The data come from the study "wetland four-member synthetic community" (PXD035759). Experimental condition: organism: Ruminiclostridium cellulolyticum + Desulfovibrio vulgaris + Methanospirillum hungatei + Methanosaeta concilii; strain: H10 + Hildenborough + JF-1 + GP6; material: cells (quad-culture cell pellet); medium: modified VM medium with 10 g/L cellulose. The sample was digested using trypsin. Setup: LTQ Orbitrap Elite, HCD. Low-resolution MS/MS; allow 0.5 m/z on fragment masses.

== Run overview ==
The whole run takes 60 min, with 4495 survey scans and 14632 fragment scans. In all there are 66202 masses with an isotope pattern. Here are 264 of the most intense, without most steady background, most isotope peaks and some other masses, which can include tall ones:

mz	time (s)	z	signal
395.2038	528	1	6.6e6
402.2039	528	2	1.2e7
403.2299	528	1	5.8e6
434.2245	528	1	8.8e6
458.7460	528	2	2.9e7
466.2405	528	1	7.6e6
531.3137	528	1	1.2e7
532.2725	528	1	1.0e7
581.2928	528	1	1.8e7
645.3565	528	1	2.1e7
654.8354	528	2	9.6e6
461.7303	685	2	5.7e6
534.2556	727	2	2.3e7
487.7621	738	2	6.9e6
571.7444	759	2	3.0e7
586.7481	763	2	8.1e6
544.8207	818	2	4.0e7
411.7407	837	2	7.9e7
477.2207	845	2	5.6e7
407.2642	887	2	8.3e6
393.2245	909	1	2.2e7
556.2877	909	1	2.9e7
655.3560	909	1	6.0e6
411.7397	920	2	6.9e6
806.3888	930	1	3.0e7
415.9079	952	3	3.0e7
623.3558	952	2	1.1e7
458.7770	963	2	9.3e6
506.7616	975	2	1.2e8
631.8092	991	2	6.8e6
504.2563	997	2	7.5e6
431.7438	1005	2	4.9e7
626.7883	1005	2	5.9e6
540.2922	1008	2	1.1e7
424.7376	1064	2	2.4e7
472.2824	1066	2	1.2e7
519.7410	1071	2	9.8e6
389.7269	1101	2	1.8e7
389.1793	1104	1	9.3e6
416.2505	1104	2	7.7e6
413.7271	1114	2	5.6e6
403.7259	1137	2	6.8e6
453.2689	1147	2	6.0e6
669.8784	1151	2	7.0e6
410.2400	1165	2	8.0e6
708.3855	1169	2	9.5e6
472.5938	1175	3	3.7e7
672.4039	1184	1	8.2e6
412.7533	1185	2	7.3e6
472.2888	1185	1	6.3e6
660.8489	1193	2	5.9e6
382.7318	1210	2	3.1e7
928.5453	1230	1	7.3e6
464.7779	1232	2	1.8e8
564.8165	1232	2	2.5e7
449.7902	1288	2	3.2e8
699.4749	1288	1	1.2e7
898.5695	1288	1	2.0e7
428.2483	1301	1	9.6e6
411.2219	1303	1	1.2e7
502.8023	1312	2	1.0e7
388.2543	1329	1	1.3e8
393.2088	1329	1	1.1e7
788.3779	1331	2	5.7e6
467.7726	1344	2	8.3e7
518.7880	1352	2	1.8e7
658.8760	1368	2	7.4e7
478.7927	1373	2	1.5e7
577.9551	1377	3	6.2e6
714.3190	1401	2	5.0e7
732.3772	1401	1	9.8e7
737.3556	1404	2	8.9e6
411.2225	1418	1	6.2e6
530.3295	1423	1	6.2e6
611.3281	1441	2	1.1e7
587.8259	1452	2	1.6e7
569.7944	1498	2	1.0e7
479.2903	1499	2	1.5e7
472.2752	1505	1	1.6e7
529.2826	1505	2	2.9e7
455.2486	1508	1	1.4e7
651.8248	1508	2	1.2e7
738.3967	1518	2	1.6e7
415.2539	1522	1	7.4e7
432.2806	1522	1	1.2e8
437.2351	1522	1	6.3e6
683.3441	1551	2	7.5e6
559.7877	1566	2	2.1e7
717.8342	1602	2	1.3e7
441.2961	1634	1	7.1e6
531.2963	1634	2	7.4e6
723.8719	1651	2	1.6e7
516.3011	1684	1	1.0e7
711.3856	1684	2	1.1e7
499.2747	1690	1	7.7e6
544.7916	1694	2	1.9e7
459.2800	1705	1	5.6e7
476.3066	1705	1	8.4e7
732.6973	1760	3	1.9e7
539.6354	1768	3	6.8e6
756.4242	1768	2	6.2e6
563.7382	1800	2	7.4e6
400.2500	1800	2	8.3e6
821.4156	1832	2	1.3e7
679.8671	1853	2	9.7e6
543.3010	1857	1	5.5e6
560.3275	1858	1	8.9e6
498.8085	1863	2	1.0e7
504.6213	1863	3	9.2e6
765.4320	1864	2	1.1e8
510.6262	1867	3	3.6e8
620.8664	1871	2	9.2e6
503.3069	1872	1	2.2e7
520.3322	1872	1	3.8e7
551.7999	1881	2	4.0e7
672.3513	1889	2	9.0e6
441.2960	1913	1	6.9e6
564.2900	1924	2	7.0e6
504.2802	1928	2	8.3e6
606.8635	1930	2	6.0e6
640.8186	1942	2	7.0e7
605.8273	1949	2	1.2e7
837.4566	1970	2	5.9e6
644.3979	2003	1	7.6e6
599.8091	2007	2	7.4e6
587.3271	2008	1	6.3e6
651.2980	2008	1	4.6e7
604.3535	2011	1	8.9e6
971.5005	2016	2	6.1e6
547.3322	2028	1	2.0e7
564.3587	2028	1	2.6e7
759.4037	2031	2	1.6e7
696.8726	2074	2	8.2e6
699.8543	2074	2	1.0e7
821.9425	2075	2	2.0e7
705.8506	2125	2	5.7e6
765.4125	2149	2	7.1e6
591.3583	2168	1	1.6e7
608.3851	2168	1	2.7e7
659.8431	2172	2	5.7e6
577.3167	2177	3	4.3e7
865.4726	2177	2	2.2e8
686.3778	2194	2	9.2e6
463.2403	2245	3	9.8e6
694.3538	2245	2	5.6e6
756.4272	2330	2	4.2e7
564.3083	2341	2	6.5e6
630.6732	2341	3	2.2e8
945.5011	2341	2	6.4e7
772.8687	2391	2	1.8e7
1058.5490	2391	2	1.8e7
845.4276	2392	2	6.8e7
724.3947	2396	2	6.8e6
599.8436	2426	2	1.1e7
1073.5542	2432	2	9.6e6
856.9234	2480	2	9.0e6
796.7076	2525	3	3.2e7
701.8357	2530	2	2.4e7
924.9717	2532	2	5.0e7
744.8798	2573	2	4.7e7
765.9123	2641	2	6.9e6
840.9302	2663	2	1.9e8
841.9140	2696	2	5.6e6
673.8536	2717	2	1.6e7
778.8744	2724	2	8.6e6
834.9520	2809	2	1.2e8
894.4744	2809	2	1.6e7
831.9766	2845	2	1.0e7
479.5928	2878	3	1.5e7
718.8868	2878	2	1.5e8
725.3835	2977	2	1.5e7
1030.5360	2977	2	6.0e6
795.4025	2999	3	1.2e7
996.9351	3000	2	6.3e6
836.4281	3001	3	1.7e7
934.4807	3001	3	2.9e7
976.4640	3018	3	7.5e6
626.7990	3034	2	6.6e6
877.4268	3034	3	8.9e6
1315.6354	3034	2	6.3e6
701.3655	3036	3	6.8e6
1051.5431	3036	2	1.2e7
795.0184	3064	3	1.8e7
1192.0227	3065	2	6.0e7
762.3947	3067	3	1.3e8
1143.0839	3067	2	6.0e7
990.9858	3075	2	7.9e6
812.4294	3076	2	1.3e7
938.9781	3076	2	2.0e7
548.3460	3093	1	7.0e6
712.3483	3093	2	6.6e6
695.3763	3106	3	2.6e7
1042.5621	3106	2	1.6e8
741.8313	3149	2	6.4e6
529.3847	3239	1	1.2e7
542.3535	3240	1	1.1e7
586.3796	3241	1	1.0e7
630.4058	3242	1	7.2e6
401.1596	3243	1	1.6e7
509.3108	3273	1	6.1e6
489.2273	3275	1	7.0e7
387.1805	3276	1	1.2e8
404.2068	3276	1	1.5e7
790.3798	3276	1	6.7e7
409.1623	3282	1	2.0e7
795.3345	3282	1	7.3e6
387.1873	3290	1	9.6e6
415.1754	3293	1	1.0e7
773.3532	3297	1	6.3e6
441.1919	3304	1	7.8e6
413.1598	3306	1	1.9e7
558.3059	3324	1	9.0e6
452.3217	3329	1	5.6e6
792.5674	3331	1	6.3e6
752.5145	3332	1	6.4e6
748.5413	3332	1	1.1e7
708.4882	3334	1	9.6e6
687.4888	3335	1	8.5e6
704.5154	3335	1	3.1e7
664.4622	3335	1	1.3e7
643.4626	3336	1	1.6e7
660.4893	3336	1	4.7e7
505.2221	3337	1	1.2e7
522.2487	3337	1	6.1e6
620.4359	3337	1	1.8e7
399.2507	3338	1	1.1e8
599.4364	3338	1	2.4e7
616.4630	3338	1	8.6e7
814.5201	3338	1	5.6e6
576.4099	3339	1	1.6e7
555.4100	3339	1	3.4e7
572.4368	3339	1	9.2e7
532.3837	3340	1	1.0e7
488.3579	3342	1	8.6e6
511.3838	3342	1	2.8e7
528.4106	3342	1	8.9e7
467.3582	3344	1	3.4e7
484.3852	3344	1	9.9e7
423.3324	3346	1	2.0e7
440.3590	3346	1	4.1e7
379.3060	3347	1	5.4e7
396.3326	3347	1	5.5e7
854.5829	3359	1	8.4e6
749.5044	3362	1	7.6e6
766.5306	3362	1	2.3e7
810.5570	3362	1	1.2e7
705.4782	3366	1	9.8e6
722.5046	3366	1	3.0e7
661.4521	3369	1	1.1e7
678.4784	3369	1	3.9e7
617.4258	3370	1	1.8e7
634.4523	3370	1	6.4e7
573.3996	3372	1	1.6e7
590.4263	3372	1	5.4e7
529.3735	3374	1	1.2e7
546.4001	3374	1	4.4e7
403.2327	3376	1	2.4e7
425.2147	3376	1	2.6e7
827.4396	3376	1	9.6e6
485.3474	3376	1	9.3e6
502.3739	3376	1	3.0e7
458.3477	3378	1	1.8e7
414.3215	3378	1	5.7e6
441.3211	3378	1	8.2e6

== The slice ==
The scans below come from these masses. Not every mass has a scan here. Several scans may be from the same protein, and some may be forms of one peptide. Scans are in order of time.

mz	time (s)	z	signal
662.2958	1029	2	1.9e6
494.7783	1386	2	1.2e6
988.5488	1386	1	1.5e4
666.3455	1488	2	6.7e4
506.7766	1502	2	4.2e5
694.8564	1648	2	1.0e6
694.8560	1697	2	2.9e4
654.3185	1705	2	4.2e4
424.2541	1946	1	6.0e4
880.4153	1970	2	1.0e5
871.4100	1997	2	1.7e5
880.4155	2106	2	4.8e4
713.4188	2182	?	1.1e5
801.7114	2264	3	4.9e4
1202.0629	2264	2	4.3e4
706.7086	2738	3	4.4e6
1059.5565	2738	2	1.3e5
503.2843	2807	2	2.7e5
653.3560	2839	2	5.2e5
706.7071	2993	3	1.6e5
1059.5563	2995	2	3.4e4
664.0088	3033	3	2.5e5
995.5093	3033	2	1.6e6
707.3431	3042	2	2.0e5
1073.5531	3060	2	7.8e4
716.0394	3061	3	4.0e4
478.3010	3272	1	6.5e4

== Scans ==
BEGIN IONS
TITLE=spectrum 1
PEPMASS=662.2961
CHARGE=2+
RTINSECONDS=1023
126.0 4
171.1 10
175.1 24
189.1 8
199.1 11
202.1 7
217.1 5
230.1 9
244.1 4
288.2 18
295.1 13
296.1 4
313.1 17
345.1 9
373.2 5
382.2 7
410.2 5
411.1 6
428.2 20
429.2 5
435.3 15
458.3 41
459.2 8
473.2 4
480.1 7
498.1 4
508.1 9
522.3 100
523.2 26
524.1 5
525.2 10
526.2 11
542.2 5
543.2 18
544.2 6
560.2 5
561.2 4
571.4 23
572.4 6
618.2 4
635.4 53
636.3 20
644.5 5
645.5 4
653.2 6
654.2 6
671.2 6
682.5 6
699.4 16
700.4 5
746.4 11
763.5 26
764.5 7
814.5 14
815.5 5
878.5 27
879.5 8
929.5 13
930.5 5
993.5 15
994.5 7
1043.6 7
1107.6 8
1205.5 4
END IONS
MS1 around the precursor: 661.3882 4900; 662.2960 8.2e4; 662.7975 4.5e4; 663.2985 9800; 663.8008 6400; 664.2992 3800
Best hit: ESNDDQISM(ox)IR
Confidence: confident
Peak annotations: 175.1 [y1], 189.1 [a2], 199.1 [b2-18], 217.1 [b2], 288.2 [y2], 313.1 [b3-18], 428.2 [b4-18], 435.3 [y3], 522.3 [y4], 523.2 [y4 13C], 543.2 [b5-18], 561.2 [b5], 635.4 [y5], 636.3 [y5 13C], 671.2 [b6-18], 746.4 [y6-17], 763.5 [y6], 764.5 [y6 13C], 878.5 [y7], 879.5 [y7 13C], 993.5 [y8], 994.5 [y8 13C], 1107.6 [y9]

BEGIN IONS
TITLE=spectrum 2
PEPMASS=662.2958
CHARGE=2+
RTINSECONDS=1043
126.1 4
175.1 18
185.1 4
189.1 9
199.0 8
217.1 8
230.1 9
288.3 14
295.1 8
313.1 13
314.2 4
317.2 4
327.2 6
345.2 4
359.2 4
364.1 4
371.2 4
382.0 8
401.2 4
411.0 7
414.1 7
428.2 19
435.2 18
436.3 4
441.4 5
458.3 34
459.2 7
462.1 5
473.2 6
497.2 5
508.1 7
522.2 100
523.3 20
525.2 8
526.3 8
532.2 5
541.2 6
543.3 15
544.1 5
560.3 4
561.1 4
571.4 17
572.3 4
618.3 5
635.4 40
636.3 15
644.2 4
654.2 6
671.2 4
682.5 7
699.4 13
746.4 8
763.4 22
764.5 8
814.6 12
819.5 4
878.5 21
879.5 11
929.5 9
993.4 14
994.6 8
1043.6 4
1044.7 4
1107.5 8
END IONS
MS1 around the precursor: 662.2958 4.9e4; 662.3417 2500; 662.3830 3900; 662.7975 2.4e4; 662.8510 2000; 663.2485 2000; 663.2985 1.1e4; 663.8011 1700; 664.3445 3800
The same precursor as scan 1 and at about the same time. Shared peaks include scan 1's y2, y3, y4, y5, y6, y7, y8 and y9.
Best hit: ESNDDQISM(ox)IR
Confidence: confident
Peak annotations: 175.1 [y1], 189.1 [a2], 199.0 [b2-18], 217.1 [b2], 288.3 [y2], 313.1 [b3-18], 428.2 [b4-18], 435.2 [y3], 436.3 [y3 13C], 522.2 [y4], 523.3 [y4 13C], 543.3 [b5-18], 618.3 [y5-17], 635.4 [y5], 636.3 [y5 13C], 671.2 [b6-18], 746.4 [y6-17], 763.4 [y6], 764.5 [y6 13C], 878.5 [y7], 879.5 [y7 13C], 993.4 [y8], 994.6 [y8 13C], 1107.5 [y9]

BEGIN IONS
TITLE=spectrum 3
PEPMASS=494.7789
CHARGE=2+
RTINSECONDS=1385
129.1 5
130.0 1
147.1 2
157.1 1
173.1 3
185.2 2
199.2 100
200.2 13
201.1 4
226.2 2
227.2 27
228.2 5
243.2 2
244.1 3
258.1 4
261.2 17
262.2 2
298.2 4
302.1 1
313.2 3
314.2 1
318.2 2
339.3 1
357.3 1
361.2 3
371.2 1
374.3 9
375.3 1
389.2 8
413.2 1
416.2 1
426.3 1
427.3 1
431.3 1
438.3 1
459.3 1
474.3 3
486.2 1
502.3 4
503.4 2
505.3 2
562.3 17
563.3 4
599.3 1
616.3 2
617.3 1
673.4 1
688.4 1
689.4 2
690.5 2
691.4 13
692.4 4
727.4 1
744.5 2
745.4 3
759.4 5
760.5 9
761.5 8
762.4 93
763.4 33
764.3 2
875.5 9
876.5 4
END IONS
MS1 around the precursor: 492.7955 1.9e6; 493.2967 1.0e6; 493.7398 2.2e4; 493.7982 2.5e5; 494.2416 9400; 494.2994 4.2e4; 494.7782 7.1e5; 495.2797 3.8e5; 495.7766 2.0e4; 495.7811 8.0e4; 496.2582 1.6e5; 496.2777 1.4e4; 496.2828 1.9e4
Best hit: LIAEGMINK
Confidence: confident
Peak annotations: 129.1 [y1-18], 147.1 [y1], 199.2 [a2], 227.2 [b2], 244.1 [y2-17], 261.2 [y2], 298.2 [b3], 374.3 [y3], 375.3 [y3 13C], 562.3 [y5], 563.3 [y5 13C], 691.4 [y6], 692.4 [y6 13C], 745.4 [y7-17], 762.4 [y7], 763.4 [y7 13C], 875.5 [y8], 876.5 [y8 13C]

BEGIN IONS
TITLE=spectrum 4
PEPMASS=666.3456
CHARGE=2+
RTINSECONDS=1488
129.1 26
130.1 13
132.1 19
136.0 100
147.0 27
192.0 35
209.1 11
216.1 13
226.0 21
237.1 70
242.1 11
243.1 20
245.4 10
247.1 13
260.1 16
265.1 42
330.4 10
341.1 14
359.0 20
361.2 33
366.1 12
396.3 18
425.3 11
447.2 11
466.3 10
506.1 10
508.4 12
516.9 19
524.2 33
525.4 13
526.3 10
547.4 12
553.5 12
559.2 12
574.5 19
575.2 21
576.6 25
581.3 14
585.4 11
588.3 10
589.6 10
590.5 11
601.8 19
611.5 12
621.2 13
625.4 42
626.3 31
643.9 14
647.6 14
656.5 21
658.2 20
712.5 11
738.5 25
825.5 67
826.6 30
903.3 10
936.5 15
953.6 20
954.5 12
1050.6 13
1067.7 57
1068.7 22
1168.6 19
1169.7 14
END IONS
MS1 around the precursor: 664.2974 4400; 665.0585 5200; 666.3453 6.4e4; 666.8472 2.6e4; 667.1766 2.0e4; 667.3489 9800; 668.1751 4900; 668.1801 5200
Best hit: YTNQSITYTLK
Confidence: confident
Peak annotations: 129.1 [y1-18], 147.0 [y1], 237.1 [a2], 247.1 [b2-18], 260.1 [y2], 265.1 [b2], 361.2 [y3], 524.2 [y4], 525.4 [y4 13C], 625.4 [y5], 738.5 [y6], 825.5 [y7], 826.6 [y7 13C], 936.5 [y8-17], 953.6 [y8], 954.5 [y8 13C], 1050.6 [y9-17], 1067.7 [y9], 1068.7 [y9 13C], 1168.6 [y10], 1169.7 [y10 13C]

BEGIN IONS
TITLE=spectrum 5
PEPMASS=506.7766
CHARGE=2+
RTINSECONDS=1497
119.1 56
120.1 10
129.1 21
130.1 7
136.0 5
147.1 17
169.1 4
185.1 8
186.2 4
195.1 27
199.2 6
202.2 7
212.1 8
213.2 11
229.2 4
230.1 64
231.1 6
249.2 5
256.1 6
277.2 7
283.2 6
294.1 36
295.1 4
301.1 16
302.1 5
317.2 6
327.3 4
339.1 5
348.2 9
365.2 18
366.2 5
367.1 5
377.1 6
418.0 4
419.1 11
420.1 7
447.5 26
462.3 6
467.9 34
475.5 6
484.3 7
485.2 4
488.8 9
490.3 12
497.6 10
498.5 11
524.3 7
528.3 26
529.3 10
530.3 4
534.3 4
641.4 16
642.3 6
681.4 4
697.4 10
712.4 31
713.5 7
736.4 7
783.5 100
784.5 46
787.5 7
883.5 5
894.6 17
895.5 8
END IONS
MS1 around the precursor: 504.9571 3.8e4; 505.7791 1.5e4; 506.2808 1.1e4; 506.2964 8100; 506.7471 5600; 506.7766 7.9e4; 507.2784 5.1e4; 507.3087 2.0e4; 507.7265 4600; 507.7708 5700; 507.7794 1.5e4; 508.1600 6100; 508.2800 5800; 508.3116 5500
Best hit: TQAAIYAFK
Confidence: confident
Peak annotations: 120.1 [immonium F], 129.1 [y1-18], 136.0 [immonium Y], 147.1 [y1], 202.2 [a2], 212.1 [b2-18], 213.2 [b2-17], 230.1 [b2], 277.2 [y2-17], 283.2 [b3-18], 294.1 [y2], 301.1 [b3], 348.2 [y3-17], 365.2 [y3], 366.2 [y3 13C], 497.6 [parent-18^2+], 528.3 [y4], 529.3 [y4 13C], 641.4 [y5], 642.3 [y5 13C], 712.4 [y6], 713.5 [y6 13C], 783.5 [y7], 784.5 [y7 13C]

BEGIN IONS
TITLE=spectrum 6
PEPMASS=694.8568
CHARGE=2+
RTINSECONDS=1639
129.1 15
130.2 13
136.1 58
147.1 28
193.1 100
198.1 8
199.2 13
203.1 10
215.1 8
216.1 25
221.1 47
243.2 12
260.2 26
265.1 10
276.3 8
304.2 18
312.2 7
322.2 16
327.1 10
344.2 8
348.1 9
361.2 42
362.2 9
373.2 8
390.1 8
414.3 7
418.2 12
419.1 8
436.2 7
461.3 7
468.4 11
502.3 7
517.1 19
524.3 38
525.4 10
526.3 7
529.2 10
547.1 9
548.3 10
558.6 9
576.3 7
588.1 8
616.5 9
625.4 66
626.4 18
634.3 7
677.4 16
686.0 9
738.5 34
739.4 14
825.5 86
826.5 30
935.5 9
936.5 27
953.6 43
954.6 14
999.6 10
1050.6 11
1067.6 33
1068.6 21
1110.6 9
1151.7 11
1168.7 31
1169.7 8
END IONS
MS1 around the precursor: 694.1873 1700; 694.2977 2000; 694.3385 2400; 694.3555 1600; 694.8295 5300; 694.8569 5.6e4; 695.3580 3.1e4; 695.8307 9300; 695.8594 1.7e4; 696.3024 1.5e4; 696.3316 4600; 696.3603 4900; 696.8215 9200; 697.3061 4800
Against scan 4, this peptide measures about 57.02 Da heavier. The peaks in common include that scan's y3, y4, y5, y6, y7, y8, y9 and y10. Shifted by that mass: scan 4's b2 to 322.2 (b3 here).
Best hit: GYTNQSITYTLK
Confidence: confident
Peak annotations: 129.1 [y1-18], 136.1 [immonium Y], 147.1 [y1], 193.1 [a2], 203.1 [b2-18], 221.1 [b2], 243.2 [y2-17], 260.2 [y2], 304.2 [b3-18], 322.2 [b3], 344.2 [y3-17], 361.2 [y3], 362.2 [y3 13C], 418.2 [b4-18], 436.2 [b4], 468.4 [y8-18^2+], 524.3 [y4], 525.4 [y4 13C], 625.4 [y5], 626.4 [y5 13C], 634.3 [b6-17], 686.0 [parent-18^2+], 738.5 [y6], 739.4 [y6 13C], 825.5 [y7], 826.5 [y7 13C], 935.5 [y8-18], 936.5 [y8-17], 953.6 [y8], 954.6 [y8 13C], 1050.6 [y9-17], 1067.6 [y9], 1068.6 [y9 13C], 1151.7 [y10-17], 1168.7 [y10], 1169.7 [y10 13C]

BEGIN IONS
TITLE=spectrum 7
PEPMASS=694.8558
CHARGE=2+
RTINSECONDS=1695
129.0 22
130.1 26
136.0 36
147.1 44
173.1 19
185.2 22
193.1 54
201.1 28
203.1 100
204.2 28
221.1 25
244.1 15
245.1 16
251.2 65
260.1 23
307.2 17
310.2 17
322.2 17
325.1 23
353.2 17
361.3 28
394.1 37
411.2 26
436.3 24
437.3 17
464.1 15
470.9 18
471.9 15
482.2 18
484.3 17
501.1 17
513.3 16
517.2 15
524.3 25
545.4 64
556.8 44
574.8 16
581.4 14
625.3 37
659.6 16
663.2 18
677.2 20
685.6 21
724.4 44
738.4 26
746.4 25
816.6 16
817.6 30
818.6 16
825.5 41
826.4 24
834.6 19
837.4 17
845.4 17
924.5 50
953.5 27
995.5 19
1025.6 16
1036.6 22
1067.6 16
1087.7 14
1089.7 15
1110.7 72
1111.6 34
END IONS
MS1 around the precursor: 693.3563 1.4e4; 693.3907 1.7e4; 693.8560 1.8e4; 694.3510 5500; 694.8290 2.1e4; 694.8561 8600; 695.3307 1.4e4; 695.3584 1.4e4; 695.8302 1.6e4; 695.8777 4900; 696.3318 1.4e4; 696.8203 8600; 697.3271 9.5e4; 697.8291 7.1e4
The same precursor as scan 6. Recurring here: that scan's y2, y3, y4, y5, y6, y7, y8 and y9.
Best hit: GYTNQSITYTLK
Confidence: confident
Peak annotations: 129.0 [y1-18], 130.1 [y1-17], 136.0 [immonium Y], 147.1 [y1], 193.1 [a2], 203.1 [b2-18], 221.1 [b2], 260.1 [y2], 322.2 [b3], 361.3 [y3], 436.3 [b4], 524.3 [y4], 625.3 [y5], 738.4 [y6], 746.4 [b7-18], 825.5 [y7], 826.4 [y7 13C], 837.4 [a8], 953.5 [y8], 1067.6 [y9]

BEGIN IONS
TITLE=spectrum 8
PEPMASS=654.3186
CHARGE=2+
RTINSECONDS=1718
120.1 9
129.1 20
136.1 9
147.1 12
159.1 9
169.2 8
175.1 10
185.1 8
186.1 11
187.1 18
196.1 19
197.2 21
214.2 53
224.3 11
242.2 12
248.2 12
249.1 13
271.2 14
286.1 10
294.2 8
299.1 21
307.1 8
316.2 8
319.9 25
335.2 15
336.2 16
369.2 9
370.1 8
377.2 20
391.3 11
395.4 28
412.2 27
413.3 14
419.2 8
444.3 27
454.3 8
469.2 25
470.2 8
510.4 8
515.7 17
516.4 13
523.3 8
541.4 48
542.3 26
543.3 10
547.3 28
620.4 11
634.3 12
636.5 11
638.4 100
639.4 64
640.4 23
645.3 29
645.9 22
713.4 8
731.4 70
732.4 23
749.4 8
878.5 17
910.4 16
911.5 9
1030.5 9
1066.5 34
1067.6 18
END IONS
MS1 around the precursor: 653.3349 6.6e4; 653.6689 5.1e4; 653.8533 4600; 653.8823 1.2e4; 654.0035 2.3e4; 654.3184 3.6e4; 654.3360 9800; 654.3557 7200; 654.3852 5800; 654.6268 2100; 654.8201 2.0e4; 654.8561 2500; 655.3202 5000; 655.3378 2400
Best hit: QISTFPSPDGMK
Confidence: confident
Peak annotations: 120.1 [immonium F], 129.1 [y1-18], 147.1 [y1], 214.2 [a2], 224.3 [b2-18], 242.2 [b2], 335.2 [y3], 412.2 [b4-18], 547.3 [y5], 634.3 [y6], 645.3 [parent-18^2+], 713.4 [y7-18], 731.4 [y7], 732.4 [y7 13C], 878.5 [y8], 1030.5 [b10], 1066.5 [y10], 1067.6 [y10 13C]

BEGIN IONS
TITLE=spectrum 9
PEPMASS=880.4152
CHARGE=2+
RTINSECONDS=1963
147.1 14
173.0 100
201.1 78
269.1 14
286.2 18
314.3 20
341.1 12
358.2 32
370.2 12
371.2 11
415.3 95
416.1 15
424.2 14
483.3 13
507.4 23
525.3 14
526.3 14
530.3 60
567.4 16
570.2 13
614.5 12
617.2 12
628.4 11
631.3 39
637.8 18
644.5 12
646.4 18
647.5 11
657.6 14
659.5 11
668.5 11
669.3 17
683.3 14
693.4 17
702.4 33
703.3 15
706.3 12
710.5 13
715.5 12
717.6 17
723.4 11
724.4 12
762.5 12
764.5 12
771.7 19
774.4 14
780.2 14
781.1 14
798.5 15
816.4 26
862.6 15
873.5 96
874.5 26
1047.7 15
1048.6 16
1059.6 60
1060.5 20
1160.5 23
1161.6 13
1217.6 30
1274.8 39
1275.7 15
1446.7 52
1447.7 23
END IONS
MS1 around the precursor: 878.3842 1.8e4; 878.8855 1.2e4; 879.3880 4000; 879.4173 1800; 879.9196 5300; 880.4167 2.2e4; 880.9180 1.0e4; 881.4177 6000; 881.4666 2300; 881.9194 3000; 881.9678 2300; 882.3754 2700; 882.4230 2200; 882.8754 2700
Best hit: SILGDGGTWGNATDGPNK
Confidence: confident
Peak annotations: 147.1 [y1], 173.0 [a2], 201.1 [b2], 286.2 [a3], 314.3 [b3], 341.1 [y3-17], 358.2 [y3], 415.3 [y4], 416.1 [y4 13C], 525.3 [b6-18], 530.3 [y5], 631.3 [y6], 637.8 [y13^2+], 702.4 [y7], 703.3 [y7 13C], 816.4 [y8], 873.5 [y9], 874.5 [y9 13C], 1059.6 [y10], 1060.5 [y10 13C], 1160.5 [y11], 1161.6 [y11 13C], 1217.6 [y12], 1274.8 [y13], 1275.7 [y13 13C], 1446.7 [y15], 1447.7 [y15 13C]

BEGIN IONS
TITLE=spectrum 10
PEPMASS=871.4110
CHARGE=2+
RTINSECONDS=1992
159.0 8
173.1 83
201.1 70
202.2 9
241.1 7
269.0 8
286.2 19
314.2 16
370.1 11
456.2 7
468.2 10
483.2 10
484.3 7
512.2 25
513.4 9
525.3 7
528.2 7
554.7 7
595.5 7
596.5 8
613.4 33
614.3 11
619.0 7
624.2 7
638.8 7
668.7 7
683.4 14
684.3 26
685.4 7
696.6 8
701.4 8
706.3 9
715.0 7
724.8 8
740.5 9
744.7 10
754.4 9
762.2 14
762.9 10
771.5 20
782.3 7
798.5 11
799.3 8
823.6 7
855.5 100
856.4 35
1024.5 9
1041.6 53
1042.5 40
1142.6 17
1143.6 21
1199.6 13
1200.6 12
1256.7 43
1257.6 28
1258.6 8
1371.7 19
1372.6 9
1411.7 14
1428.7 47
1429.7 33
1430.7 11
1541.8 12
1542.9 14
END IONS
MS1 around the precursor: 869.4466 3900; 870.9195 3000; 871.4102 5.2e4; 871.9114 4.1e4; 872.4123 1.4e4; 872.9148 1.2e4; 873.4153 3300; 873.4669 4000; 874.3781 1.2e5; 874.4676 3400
Compared with scan 9, the neutral mass is about 18.01 Da lighter. Shared peaks include that scan's b2 and b3. Shifted by that mass: that scan's y5 to 512.2, y6 to 613.4, y7 to 684.3, y8 to 798.5, y9 to 855.5.
Best hit: SILGDGGTWGNATD(-h2o)GPNK
Confidence: leaning
Runners-up: SILGDGGTWGNAT(-h2o)DGPNK, doubtful
The doubt is over which residue is modified.
Peak annotations (first sequence): 173.1 [a2], 201.1 [b2], 286.2 [a3], 314.2 [b3], 468.2 [b5-18], 512.2 [y5], 513.4 [y5 13C], 525.3 [b6-18], 595.5 [y6-18], 613.4 [y6], 614.3 [y6 13C], 683.4 [b8-18], 684.3 [y7], 685.4 [y7 13C], 701.4 [b8], 715.0 [y15^2+], 771.5 [y16^2+], 798.5 [y8], 855.5 [y9], 856.4 [y9 13C], 1024.5 [y10-17], 1041.6 [y10], 1042.5 [y10 13C], 1142.6 [y11], 1199.6 [y12], 1200.6 [y12 13C], 1256.7 [y13], 1257.6 [y13 13C], 1371.7 [y14], 1372.6 [y14 13C], 1411.7 [y15-17], 1428.7 [y15], 1429.7 [y15 13C], 1541.8 [y16], 1542.9 [y16 13C]

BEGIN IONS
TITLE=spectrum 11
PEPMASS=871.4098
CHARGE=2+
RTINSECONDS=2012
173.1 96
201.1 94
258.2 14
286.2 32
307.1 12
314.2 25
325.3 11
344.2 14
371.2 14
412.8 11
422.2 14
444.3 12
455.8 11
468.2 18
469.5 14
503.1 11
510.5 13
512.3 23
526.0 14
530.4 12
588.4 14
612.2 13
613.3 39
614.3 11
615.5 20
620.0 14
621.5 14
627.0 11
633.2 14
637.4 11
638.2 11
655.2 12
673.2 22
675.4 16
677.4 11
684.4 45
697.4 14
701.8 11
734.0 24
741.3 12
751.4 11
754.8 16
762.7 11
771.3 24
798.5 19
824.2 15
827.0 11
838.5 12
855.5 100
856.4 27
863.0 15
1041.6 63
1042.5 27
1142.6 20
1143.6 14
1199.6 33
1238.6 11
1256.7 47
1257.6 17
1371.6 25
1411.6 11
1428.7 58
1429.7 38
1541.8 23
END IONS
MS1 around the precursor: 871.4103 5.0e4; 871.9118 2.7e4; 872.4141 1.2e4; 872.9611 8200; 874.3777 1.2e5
Relative to scan 9, this peptide measures about 18.01 Da lighter. The peaks in common include that scan's b2 and b3. Shifted by that mass: scan 9's y5 to 512.3, y6 to 613.3, y7 to 684.4, y8 to 798.5, y9 to 855.5.
Best hit: SILGDGGTWGNATD(-h2o)GPNK
Confidence: tentative
Runners-up: SILGDGGTWGNAT(-h2o)DGPNK, doubtful
The doubt is over which residue is modified.
Peak annotations (first sequence): 173.1 [a2], 201.1 [b2], 286.2 [a3], 314.2 [b3], 371.2 [b4], 468.2 [b5-18], 512.3 [y5], 613.3 [y6], 614.3 [y6 13C], 684.4 [y7], 798.5 [y8], 855.5 [y9], 856.4 [y9 13C], 1041.6 [y10], 1042.5 [y10 13C], 1142.6 [y11], 1143.6 [y11 13C], 1199.6 [y12], 1238.6 [y13-18], 1256.7 [y13], 1257.6 [y13 13C], 1371.6 [y14], 1411.6 [y15-17], 1428.7 [y15], 1429.7 [y15 13C], 1541.8 [y16]

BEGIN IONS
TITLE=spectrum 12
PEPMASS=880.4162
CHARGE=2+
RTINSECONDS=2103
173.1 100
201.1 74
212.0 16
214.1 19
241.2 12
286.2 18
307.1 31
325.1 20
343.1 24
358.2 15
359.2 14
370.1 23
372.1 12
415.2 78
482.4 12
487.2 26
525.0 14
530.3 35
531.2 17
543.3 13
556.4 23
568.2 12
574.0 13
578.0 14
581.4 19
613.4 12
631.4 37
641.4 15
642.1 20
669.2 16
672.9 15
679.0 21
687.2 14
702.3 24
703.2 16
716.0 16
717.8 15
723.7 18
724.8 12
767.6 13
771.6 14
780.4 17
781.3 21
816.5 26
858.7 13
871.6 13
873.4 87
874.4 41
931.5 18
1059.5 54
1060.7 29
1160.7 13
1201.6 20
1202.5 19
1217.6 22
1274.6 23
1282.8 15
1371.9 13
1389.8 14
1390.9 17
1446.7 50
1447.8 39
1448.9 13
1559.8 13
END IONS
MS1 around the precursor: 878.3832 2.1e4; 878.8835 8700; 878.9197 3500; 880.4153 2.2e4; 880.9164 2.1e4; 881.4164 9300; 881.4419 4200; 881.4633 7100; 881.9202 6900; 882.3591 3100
Same precursor as scan 9, but 2 min later. The peaks in common include that scan's y5, y6, y7, y9, y10, y12, y13 and y15.
Best hit: SILGDGGTWGNATDGPNK
Confidence: confident
Peak annotations: 173.1 [a2], 201.1 [b2], 286.2 [a3], 343.1 [a4], 358.2 [y3], 415.2 [y4], 530.3 [y5], 543.3 [b6], 631.4 [y6], 702.3 [y7], 723.7 [y15^2+], 780.4 [y16^2+], 871.6 [parent-18^2+], 873.4 [y9], 874.4 [y9 13C], 1059.5 [y10], 1060.7 [y10 13C], 1217.6 [y12], 1274.6 [y13], 1389.8 [y14], 1446.7 [y15], 1447.8 [y15 13C], 1559.8 [y16]

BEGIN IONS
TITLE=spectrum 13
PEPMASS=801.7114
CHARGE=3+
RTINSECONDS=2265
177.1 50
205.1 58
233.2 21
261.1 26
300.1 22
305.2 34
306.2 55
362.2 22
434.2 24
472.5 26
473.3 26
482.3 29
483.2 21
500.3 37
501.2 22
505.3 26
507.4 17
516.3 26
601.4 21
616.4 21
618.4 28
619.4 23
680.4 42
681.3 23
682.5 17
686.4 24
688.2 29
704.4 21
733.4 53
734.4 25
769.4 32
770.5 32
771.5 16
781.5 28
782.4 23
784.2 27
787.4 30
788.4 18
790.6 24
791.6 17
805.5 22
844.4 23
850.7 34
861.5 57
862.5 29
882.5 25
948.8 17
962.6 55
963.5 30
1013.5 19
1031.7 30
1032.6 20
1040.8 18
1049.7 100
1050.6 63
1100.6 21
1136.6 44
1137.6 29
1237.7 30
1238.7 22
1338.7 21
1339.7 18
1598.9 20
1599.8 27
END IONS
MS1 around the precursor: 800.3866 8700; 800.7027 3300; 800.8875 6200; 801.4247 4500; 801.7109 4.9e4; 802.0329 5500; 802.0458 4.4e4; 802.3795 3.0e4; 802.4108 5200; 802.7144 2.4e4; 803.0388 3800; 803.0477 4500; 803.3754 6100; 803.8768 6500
Best hit: GFTPDSVTPYTTSSTQDLAEGTK
Confidence: confident
Peak annotations: 177.1 [a2], 205.1 [b2], 305.2 [y3], 306.2 [b3], 434.2 [y4], 500.3 [b5-18], 505.3 [y5], 601.4 [y6-17], 618.4 [y6], 686.4 [b7-18], 704.4 [b7], 733.4 [y7], 734.4 [y7 13C], 787.4 [b8-18], 788.4 [b8-18 13C], 805.5 [b8], 844.4 [y8-17], 850.7 [y16^2+], 861.5 [y8], 862.5 [y8 13C], 962.6 [y9], 963.5 [y9 13C], 1049.7 [y20^2+ or y10], 1136.6 [y11], 1137.6 [y11 13C], 1237.7 [y12], 1238.7 [y12 13C], 1338.7 [y13], 1339.7 [y13 13C], 1598.9 [y15]

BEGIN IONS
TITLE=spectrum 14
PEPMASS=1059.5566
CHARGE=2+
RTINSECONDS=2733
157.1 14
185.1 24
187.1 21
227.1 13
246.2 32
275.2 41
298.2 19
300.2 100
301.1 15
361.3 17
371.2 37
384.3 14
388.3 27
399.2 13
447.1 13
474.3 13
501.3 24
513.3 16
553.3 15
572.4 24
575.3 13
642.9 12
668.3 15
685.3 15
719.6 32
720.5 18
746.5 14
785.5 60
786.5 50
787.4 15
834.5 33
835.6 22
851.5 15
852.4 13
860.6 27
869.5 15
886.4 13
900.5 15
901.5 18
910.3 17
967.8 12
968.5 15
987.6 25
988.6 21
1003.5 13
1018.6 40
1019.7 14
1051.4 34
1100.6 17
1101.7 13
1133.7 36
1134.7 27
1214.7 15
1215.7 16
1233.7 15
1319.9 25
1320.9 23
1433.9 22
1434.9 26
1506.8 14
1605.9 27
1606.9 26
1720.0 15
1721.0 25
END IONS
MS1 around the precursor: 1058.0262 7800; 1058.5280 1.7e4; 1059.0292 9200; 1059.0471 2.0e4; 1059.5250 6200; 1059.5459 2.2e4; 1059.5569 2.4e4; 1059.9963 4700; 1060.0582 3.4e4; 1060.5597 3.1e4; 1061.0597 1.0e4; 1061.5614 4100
Best hit: LADVNGDNSVDAIDFALIKK
Confidence: confident
Peak annotations: 157.1 [a2], 185.1 [b2], 275.2 [y2], 300.2 [b3], 371.2 [a4 or y3-17], 388.3 [y3], 399.2 [b4], 501.3 [y4], 513.3 [b5], 553.3 [b6-17], 572.4 [y5], 668.3 [b7-17], 685.3 [b7], 719.6 [y6], 720.5 [y6 13C], 834.5 [y7], 835.6 [y7 13C], 860.6 [y16^2+], 869.5 [b9-17], 886.4 [b9], 910.3 [y17^2+], 967.8 [y18^2+], 968.5 [b10-17], 1018.6 [y9], 1019.7 [y9 13C], 1051.4 [parent-17^2+], 1100.6 [b11], 1101.7 [b11 13C], 1133.7 [y10], 1134.7 [y10 13C], 1214.7 [y11-18], 1215.7 [y11-17], 1319.9 [y12], 1320.9 [y12 13C], 1433.9 [y13], 1605.9 [y15], 1606.9 [y15 13C], 1720.0 [y16]

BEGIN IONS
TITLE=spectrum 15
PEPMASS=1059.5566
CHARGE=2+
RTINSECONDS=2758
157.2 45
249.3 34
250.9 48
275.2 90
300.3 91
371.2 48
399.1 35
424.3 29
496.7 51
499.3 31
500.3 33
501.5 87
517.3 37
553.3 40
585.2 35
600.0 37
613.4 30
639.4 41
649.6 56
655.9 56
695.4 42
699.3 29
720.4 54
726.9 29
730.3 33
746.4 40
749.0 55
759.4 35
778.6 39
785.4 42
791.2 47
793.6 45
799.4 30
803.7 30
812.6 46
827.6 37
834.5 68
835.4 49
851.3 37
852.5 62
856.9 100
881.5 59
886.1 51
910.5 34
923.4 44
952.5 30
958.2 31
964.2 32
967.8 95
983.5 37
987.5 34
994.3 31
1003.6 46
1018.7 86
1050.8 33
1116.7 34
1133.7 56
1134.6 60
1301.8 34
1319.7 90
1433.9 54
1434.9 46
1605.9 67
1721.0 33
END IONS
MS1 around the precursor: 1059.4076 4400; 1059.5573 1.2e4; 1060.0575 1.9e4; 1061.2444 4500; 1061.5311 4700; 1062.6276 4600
The same precursor as scan 14 and at about the same time. The peaks in common include scan 14's y4, y7, y9, y10, y12, y13, y15 and y18^2+.
Best hit: LADVNGDNSVDAIDFALIKK
Confidence: confident
Peak annotations: 157.2 [a2], 275.2 [y2], 300.3 [b3], 399.1 [b4], 501.5 [y4], 553.3 [b6-17], 799.4 [b8], 803.7 [y15^2+], 834.5 [y7], 967.8 [y18^2+], 1018.7 [y9], 1050.8 [parent-18^2+], 1133.7 [y10], 1319.7 [y12], 1433.9 [y13], 1434.9 [y13 13C], 1605.9 [y15]

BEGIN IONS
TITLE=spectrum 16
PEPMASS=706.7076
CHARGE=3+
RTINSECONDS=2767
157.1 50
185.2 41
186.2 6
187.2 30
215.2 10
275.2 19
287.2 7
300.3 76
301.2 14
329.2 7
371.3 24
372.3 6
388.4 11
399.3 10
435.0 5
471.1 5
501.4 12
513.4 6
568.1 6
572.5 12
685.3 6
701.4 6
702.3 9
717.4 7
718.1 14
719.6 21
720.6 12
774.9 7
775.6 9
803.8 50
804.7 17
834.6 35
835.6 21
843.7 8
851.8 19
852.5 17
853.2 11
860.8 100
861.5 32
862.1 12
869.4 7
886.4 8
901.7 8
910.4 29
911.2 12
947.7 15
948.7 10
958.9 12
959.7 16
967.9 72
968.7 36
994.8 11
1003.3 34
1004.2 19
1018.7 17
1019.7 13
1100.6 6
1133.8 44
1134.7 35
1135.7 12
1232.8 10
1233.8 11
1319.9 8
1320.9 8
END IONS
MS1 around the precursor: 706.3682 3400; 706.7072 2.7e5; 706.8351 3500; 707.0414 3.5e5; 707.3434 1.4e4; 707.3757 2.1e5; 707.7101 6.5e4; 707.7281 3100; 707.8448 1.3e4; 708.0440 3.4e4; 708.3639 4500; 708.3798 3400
Same neutral mass as scan 14, in a different charge state. Recurring here: that scan's y6, y7, y9, y10, y12, y16^2+, y17^2+ and y18^2+.
Best hit: LADVNGDNSVDAIDFALIKK
Confidence: confident
Peak annotations: 157.1 [a2], 185.2 [b2], 275.2 [y2], 300.3 [b3], 371.3 [y3-17 or a4], 388.4 [y3], 399.3 [b4], 501.4 [y4], 513.4 [b5], 572.5 [y5], 685.3 [b7], 717.4 [y13^2+], 719.6 [y6], 720.6 [y6 13C], 774.9 [y14^2+], 803.8 [y15^2+], 834.6 [y7], 835.6 [y7 13C], 860.8 [y16^2+], 869.4 [b9-17], 886.4 [b9], 910.4 [y17^2+], 947.7 [y8], 948.7 [y8 13C], 967.9 [y18^2+], 1003.3 [y19^2+], 1018.7 [y9], 1019.7 [y9 13C], 1100.6 [b11], 1133.8 [y10], 1134.7 [y10 13C], 1232.8 [y11], 1319.9 [y12], 1320.9 [y12 13C]

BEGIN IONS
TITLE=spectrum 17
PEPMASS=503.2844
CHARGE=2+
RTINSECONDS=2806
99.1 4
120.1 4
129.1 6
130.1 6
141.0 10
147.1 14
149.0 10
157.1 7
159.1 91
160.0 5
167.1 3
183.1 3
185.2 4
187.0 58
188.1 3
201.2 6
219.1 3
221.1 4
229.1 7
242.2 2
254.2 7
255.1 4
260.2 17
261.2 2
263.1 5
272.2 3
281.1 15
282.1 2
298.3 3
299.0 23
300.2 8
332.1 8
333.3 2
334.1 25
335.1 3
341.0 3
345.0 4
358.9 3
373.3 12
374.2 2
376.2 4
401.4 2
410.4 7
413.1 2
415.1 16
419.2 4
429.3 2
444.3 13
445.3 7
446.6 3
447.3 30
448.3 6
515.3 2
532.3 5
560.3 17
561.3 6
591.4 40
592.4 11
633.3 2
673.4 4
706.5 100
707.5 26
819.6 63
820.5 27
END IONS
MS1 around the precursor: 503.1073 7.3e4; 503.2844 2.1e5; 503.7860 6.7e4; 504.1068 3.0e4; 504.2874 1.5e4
Best hit: DAIDFALLK
Confidence: doubtful
Runners-up: DALDFALLK, doubtful; DAIDFALIK, doubtful; DALDFALIK, doubtful
The sequence fits with Ile and with Leu.
Peak annotations (first sequence): 120.1 [immonium F], 130.1 [y1-17], 147.1 [y1], 159.1 [a2], 187.0 [b2], 242.2 [y2-18], 260.2 [y2], 272.2 [a3], 300.2 [b3], 373.3 [y3], 374.2 [y3 13C], 415.1 [b4], 444.3 [y4], 591.4 [y5], 592.4 [y5 13C], 633.3 [b6], 706.5 [y6], 707.5 [y6 13C], 819.6 [y7], 820.5 [y7 13C]

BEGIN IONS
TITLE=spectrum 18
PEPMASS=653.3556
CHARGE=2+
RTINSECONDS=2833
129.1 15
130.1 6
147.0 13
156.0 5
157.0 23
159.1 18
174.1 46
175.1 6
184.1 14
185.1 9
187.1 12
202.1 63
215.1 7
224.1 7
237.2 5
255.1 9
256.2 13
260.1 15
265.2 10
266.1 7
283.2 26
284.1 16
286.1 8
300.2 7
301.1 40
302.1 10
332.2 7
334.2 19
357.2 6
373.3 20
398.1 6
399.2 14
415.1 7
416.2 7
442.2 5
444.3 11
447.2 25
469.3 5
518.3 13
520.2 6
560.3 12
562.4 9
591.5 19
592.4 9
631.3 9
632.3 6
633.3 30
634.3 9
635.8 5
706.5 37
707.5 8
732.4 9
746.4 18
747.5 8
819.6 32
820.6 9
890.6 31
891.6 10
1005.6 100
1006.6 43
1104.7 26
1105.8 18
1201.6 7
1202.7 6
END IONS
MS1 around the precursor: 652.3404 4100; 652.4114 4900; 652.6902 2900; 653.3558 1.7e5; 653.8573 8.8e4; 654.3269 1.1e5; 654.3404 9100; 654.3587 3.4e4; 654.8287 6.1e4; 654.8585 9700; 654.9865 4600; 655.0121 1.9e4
Best hit: NSVDAIDFALIK
Confidence: confident
Peak annotations: 129.1 [y1-18], 147.0 [y1], 174.1 [a2], 184.1 [b2-18], 202.1 [b2], 260.1 [y2], 283.2 [b3-18], 301.1 [b3], 373.3 [y3], 398.1 [b4-18], 399.2 [b4-17], 416.2 [b4], 444.3 [y4], 469.3 [b5-18], 591.5 [y5], 592.4 [y5 13C], 706.5 [y6], 707.5 [y6 13C], 819.6 [y7], 820.6 [y7 13C], 890.6 [y8], 891.6 [y8 13C], 1005.6 [y9], 1006.6 [y9 13C], 1104.7 [y10], 1105.8 [y10 13C]

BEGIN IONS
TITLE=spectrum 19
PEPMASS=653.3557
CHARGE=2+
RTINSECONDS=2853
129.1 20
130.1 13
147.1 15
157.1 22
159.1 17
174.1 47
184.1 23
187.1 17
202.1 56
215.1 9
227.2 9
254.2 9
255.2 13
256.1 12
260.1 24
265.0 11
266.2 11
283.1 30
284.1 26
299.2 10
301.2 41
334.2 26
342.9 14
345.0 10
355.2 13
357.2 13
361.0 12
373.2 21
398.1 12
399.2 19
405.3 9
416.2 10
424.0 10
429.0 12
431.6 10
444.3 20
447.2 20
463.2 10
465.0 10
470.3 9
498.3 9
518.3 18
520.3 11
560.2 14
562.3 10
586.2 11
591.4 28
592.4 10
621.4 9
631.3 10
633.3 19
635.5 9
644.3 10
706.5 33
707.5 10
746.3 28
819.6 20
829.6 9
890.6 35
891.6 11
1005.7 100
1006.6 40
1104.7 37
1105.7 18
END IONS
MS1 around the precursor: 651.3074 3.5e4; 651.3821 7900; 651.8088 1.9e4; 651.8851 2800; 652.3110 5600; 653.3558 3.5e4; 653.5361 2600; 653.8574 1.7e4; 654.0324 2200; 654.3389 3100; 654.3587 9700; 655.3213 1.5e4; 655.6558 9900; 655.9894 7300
Same precursor as scan 18 and at about the same time. Recurring here: scan 18's y3, y4, y5, y6, y7, y8, y9 and y10.
Best hit: NSVDAIDFALIK
Confidence: confident
Peak annotations: 129.1 [y1-18], 147.1 [y1], 174.1 [a2], 184.1 [b2-18], 202.1 [b2], 260.1 [y2], 283.1 [b3-18], 301.2 [b3], 373.2 [y3], 398.1 [b4-18], 399.2 [b4-17], 416.2 [b4], 444.3 [y4], 470.3 [b5-17], 591.4 [y5], 592.4 [y5 13C], 644.3 [parent-18^2+], 706.5 [y6], 707.5 [y6 13C], 819.6 [y7], 890.6 [y8], 891.6 [y8 13C], 1005.7 [y9], 1006.6 [y9 13C], 1104.7 [y10], 1105.7 [y10 13C]

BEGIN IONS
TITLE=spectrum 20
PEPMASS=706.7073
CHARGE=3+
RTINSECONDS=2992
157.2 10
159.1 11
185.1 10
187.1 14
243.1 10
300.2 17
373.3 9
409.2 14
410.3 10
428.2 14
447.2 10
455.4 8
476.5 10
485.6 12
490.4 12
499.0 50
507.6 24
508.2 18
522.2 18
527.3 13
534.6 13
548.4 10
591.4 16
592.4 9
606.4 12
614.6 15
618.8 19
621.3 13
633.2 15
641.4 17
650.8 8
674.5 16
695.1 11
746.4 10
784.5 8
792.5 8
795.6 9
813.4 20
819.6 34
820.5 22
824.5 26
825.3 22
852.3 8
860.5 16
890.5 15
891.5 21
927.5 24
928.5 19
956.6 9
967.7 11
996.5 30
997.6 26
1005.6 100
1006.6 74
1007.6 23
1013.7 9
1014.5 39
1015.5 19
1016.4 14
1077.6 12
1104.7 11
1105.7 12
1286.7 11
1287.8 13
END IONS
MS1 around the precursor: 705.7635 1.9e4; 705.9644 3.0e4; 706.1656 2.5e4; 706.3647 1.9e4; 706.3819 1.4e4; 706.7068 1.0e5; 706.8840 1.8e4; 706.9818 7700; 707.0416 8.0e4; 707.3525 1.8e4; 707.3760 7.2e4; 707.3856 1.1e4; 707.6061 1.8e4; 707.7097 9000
Relative to scan 19, this peptide measures about 812.40 Da heavier. Recurring here: scan 19's y3, y5, y7, y8, y9 and y10. Moved by the same mass: scan 19's b2 to 1014.5 (b10 here).
Best hit: KLADVNGDNSVDAIDFALIK
Confidence: confident
Peak annotations: 157.2 [b3^2+], 373.3 [y3], 499.0 [b10-18^2+], 527.3 [b5], 548.4 [b11-18^2+], 591.4 [y5], 641.4 [b6 or b13-18^2+], 813.4 [b8], 819.6 [y7], 820.5 [y7 13C], 890.5 [y8], 927.5 [b9], 996.5 [b10-18], 1005.6 [y9], 1006.6 [y9 13C], 1014.5 [b10], 1015.5 [b10 13C], 1104.7 [y10], 1287.8 [y12-18]

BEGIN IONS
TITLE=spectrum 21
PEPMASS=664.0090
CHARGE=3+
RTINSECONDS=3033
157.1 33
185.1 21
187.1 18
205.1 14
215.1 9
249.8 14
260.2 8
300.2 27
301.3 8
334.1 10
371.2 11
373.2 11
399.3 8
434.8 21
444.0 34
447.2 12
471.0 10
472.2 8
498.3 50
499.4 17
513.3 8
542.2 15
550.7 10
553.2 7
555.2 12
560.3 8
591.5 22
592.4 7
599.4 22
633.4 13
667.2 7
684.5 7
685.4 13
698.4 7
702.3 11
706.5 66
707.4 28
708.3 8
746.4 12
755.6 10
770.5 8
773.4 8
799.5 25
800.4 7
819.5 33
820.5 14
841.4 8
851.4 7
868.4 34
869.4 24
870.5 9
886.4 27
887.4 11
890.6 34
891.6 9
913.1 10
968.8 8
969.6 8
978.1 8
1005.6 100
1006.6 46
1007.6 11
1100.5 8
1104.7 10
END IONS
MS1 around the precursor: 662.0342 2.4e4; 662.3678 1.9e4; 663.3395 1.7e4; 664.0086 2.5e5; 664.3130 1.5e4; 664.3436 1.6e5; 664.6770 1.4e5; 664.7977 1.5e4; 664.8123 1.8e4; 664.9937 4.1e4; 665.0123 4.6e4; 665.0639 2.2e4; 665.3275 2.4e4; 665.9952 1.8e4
Compared with scan 14, the neutral mass is about 128.09 Da lighter. Shared peaks include scan 14's b2, b3, b4, b5, b7, b9 and b11. Shifted by that mass: scan 14's y3 to 260.2 (y2 here), y4 to 373.2 (y3 here), y6 to 591.5 (y5 here), y7 to 706.5 (y6 here), y9 to 890.6 (y8 here).
Best hit: LADVNGDNSVDAIDFALIK
Confidence: confident
Peak annotations: 157.1 [a2], 185.1 [b2], 260.2 [y2], 300.2 [b3], 373.2 [y3], 399.3 [b4], 434.8 [b9-18^2+], 444.0 [b9^2+], 513.3 [b5], 550.7 [b11^2+], 591.5 [y5], 592.4 [y5 13C], 667.2 [b7-18], 685.4 [b7], 706.5 [y6], 707.4 [y6 13C], 799.5 [b8], 819.5 [y7], 820.5 [y7 13C], 868.4 [b9-18], 886.4 [b9], 887.4 [b9 13C], 890.6 [y8], 891.6 [y8 13C], 1005.6 [y9], 1006.6 [y9 13C], 1100.5 [b11], 1104.7 [y10]

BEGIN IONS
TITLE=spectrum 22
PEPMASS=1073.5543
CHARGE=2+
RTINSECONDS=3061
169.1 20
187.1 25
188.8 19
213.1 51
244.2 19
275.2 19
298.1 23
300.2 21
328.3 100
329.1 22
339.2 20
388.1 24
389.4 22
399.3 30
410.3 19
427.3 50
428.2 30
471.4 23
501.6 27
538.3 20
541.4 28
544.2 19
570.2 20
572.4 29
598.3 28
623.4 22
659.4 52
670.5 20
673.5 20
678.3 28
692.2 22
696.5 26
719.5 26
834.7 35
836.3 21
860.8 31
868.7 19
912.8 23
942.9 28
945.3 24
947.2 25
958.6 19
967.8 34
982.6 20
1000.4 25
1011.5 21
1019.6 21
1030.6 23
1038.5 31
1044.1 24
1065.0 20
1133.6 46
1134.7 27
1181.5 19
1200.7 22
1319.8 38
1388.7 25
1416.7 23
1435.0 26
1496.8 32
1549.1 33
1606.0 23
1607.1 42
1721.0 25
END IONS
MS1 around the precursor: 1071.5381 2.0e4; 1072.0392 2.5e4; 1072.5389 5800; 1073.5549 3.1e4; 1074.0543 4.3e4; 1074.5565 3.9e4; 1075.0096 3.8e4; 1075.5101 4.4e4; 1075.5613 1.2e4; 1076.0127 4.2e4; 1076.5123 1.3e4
Against scan 16, this peptide measures about 27.99 Da heavier. Shared peaks include scan 16's y4, y5, y6, y7, y10, y12, y16^2+ and y18^2+. Shifted by that mass: that scan's b2 to 213.1, b3 to 328.3, b4 to 427.3, b5 to 541.4.
Best hit: (fo)-LADVNGDNSVDAIDFALIKK
Confidence: fairly confident
Peak annotations: 213.1 [b2], 275.2 [y2], 300.2 [a3], 328.3 [b3], 388.1 [y3], 399.3 [a4], 427.3 [b4], 501.6 [y4], 541.4 [b5], 572.4 [y5], 598.3 [b6], 696.5 [b7-17], 719.5 [y6], 834.7 [y7], 860.8 [y16^2+], 967.8 [y18^2+], 1133.6 [y10], 1134.7 [y10 13C], 1181.5 [b12-18], 1319.8 [y12], 1549.1 [y14], 1606.0 [y15]

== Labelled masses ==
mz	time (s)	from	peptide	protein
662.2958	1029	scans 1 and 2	ESNDDQISM(ox)IR	cellulase (B8I7A6)
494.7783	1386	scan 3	LIAEGMINK	Stage 0 sporulation protein A homolog (B8I368)
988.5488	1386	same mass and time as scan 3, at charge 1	LIAEGMINK	Stage 0 sporulation protein A homolog (B8I368)
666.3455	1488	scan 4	YTNQSITYTLK	cellulase (B8I7A6)
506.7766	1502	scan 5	TQAAIYAFK	Stage 0 sporulation protein A homolog (B8I368)
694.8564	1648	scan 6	GYTNQSITYTLK	cellulase (B8I7A6)
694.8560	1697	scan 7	GYTNQSITYTLK	cellulase (B8I7A6)
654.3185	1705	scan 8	QISTFPSPDGMK	cellulase (B8I7A6)
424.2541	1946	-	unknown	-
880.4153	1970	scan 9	SILGDGGTWGNATDGPNK	cellulase (B8I7A6)
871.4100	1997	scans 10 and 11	SILGDGGTWGNATD(-h2o)GPNK (site uncertain)	cellulase (B8I7A6)
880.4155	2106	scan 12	SILGDGGTWGNATDGPNK	cellulase (B8I7A6)
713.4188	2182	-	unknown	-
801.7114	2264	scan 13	GFTPDSVTPYTTSSTQDLAEGTK	cellulase (B8I7A6)
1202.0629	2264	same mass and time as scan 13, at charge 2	GFTPDSVTPYTTSSTQDLAEGTK	cellulase (B8I7A6)
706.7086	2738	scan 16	LADVNGDNSVDAIDFALIKK	cellulase (B8I7A6)
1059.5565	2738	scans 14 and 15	LADVNGDNSVDAIDFALIKK	cellulase (B8I7A6)
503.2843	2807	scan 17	DAIDFALLK (I or L uncertain)	cellulase (B8I7A6)
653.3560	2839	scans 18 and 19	NSVDAIDFALIK	cellulase (B8I7A6)
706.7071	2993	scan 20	KLADVNGDNSVDAIDFALIK	cellulase (B8I7A6)
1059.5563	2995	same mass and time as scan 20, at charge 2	KLADVNGDNSVDAIDFALIK	cellulase (B8I7A6)
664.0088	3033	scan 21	LADVNGDNSVDAIDFALIK	cellulase (B8I7A6)
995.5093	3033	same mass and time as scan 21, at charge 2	LADVNGDNSVDAIDFALIK	cellulase (B8I7A6)
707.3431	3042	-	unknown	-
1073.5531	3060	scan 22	(fo)-LADVNGDNSVDAIDFALIKK	cellulase (B8I7A6)
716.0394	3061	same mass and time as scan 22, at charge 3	(fo)-LADVNGDNSVDAIDFALIKK	cellulase (B8I7A6)
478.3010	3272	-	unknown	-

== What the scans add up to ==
- Scans 1, 2, 4, 6, 7, 8, 9, 10, 11, 12, 13, 14, 15, 16, 17, 18, 19, 20, 21 and 22: 11 peptides of cellulase (Ccel_0649, B8I7A6). These scans cover residues 87-104, 117-127, 401-435 and 490-521 of its 532 residues.
- Scans 3 and 5: 2 peptides of Stage 0 sporulation protein A homolog (Ccel_1863, B8I368). These scans cover residues 165-173 and 203-211 of its 216 residues.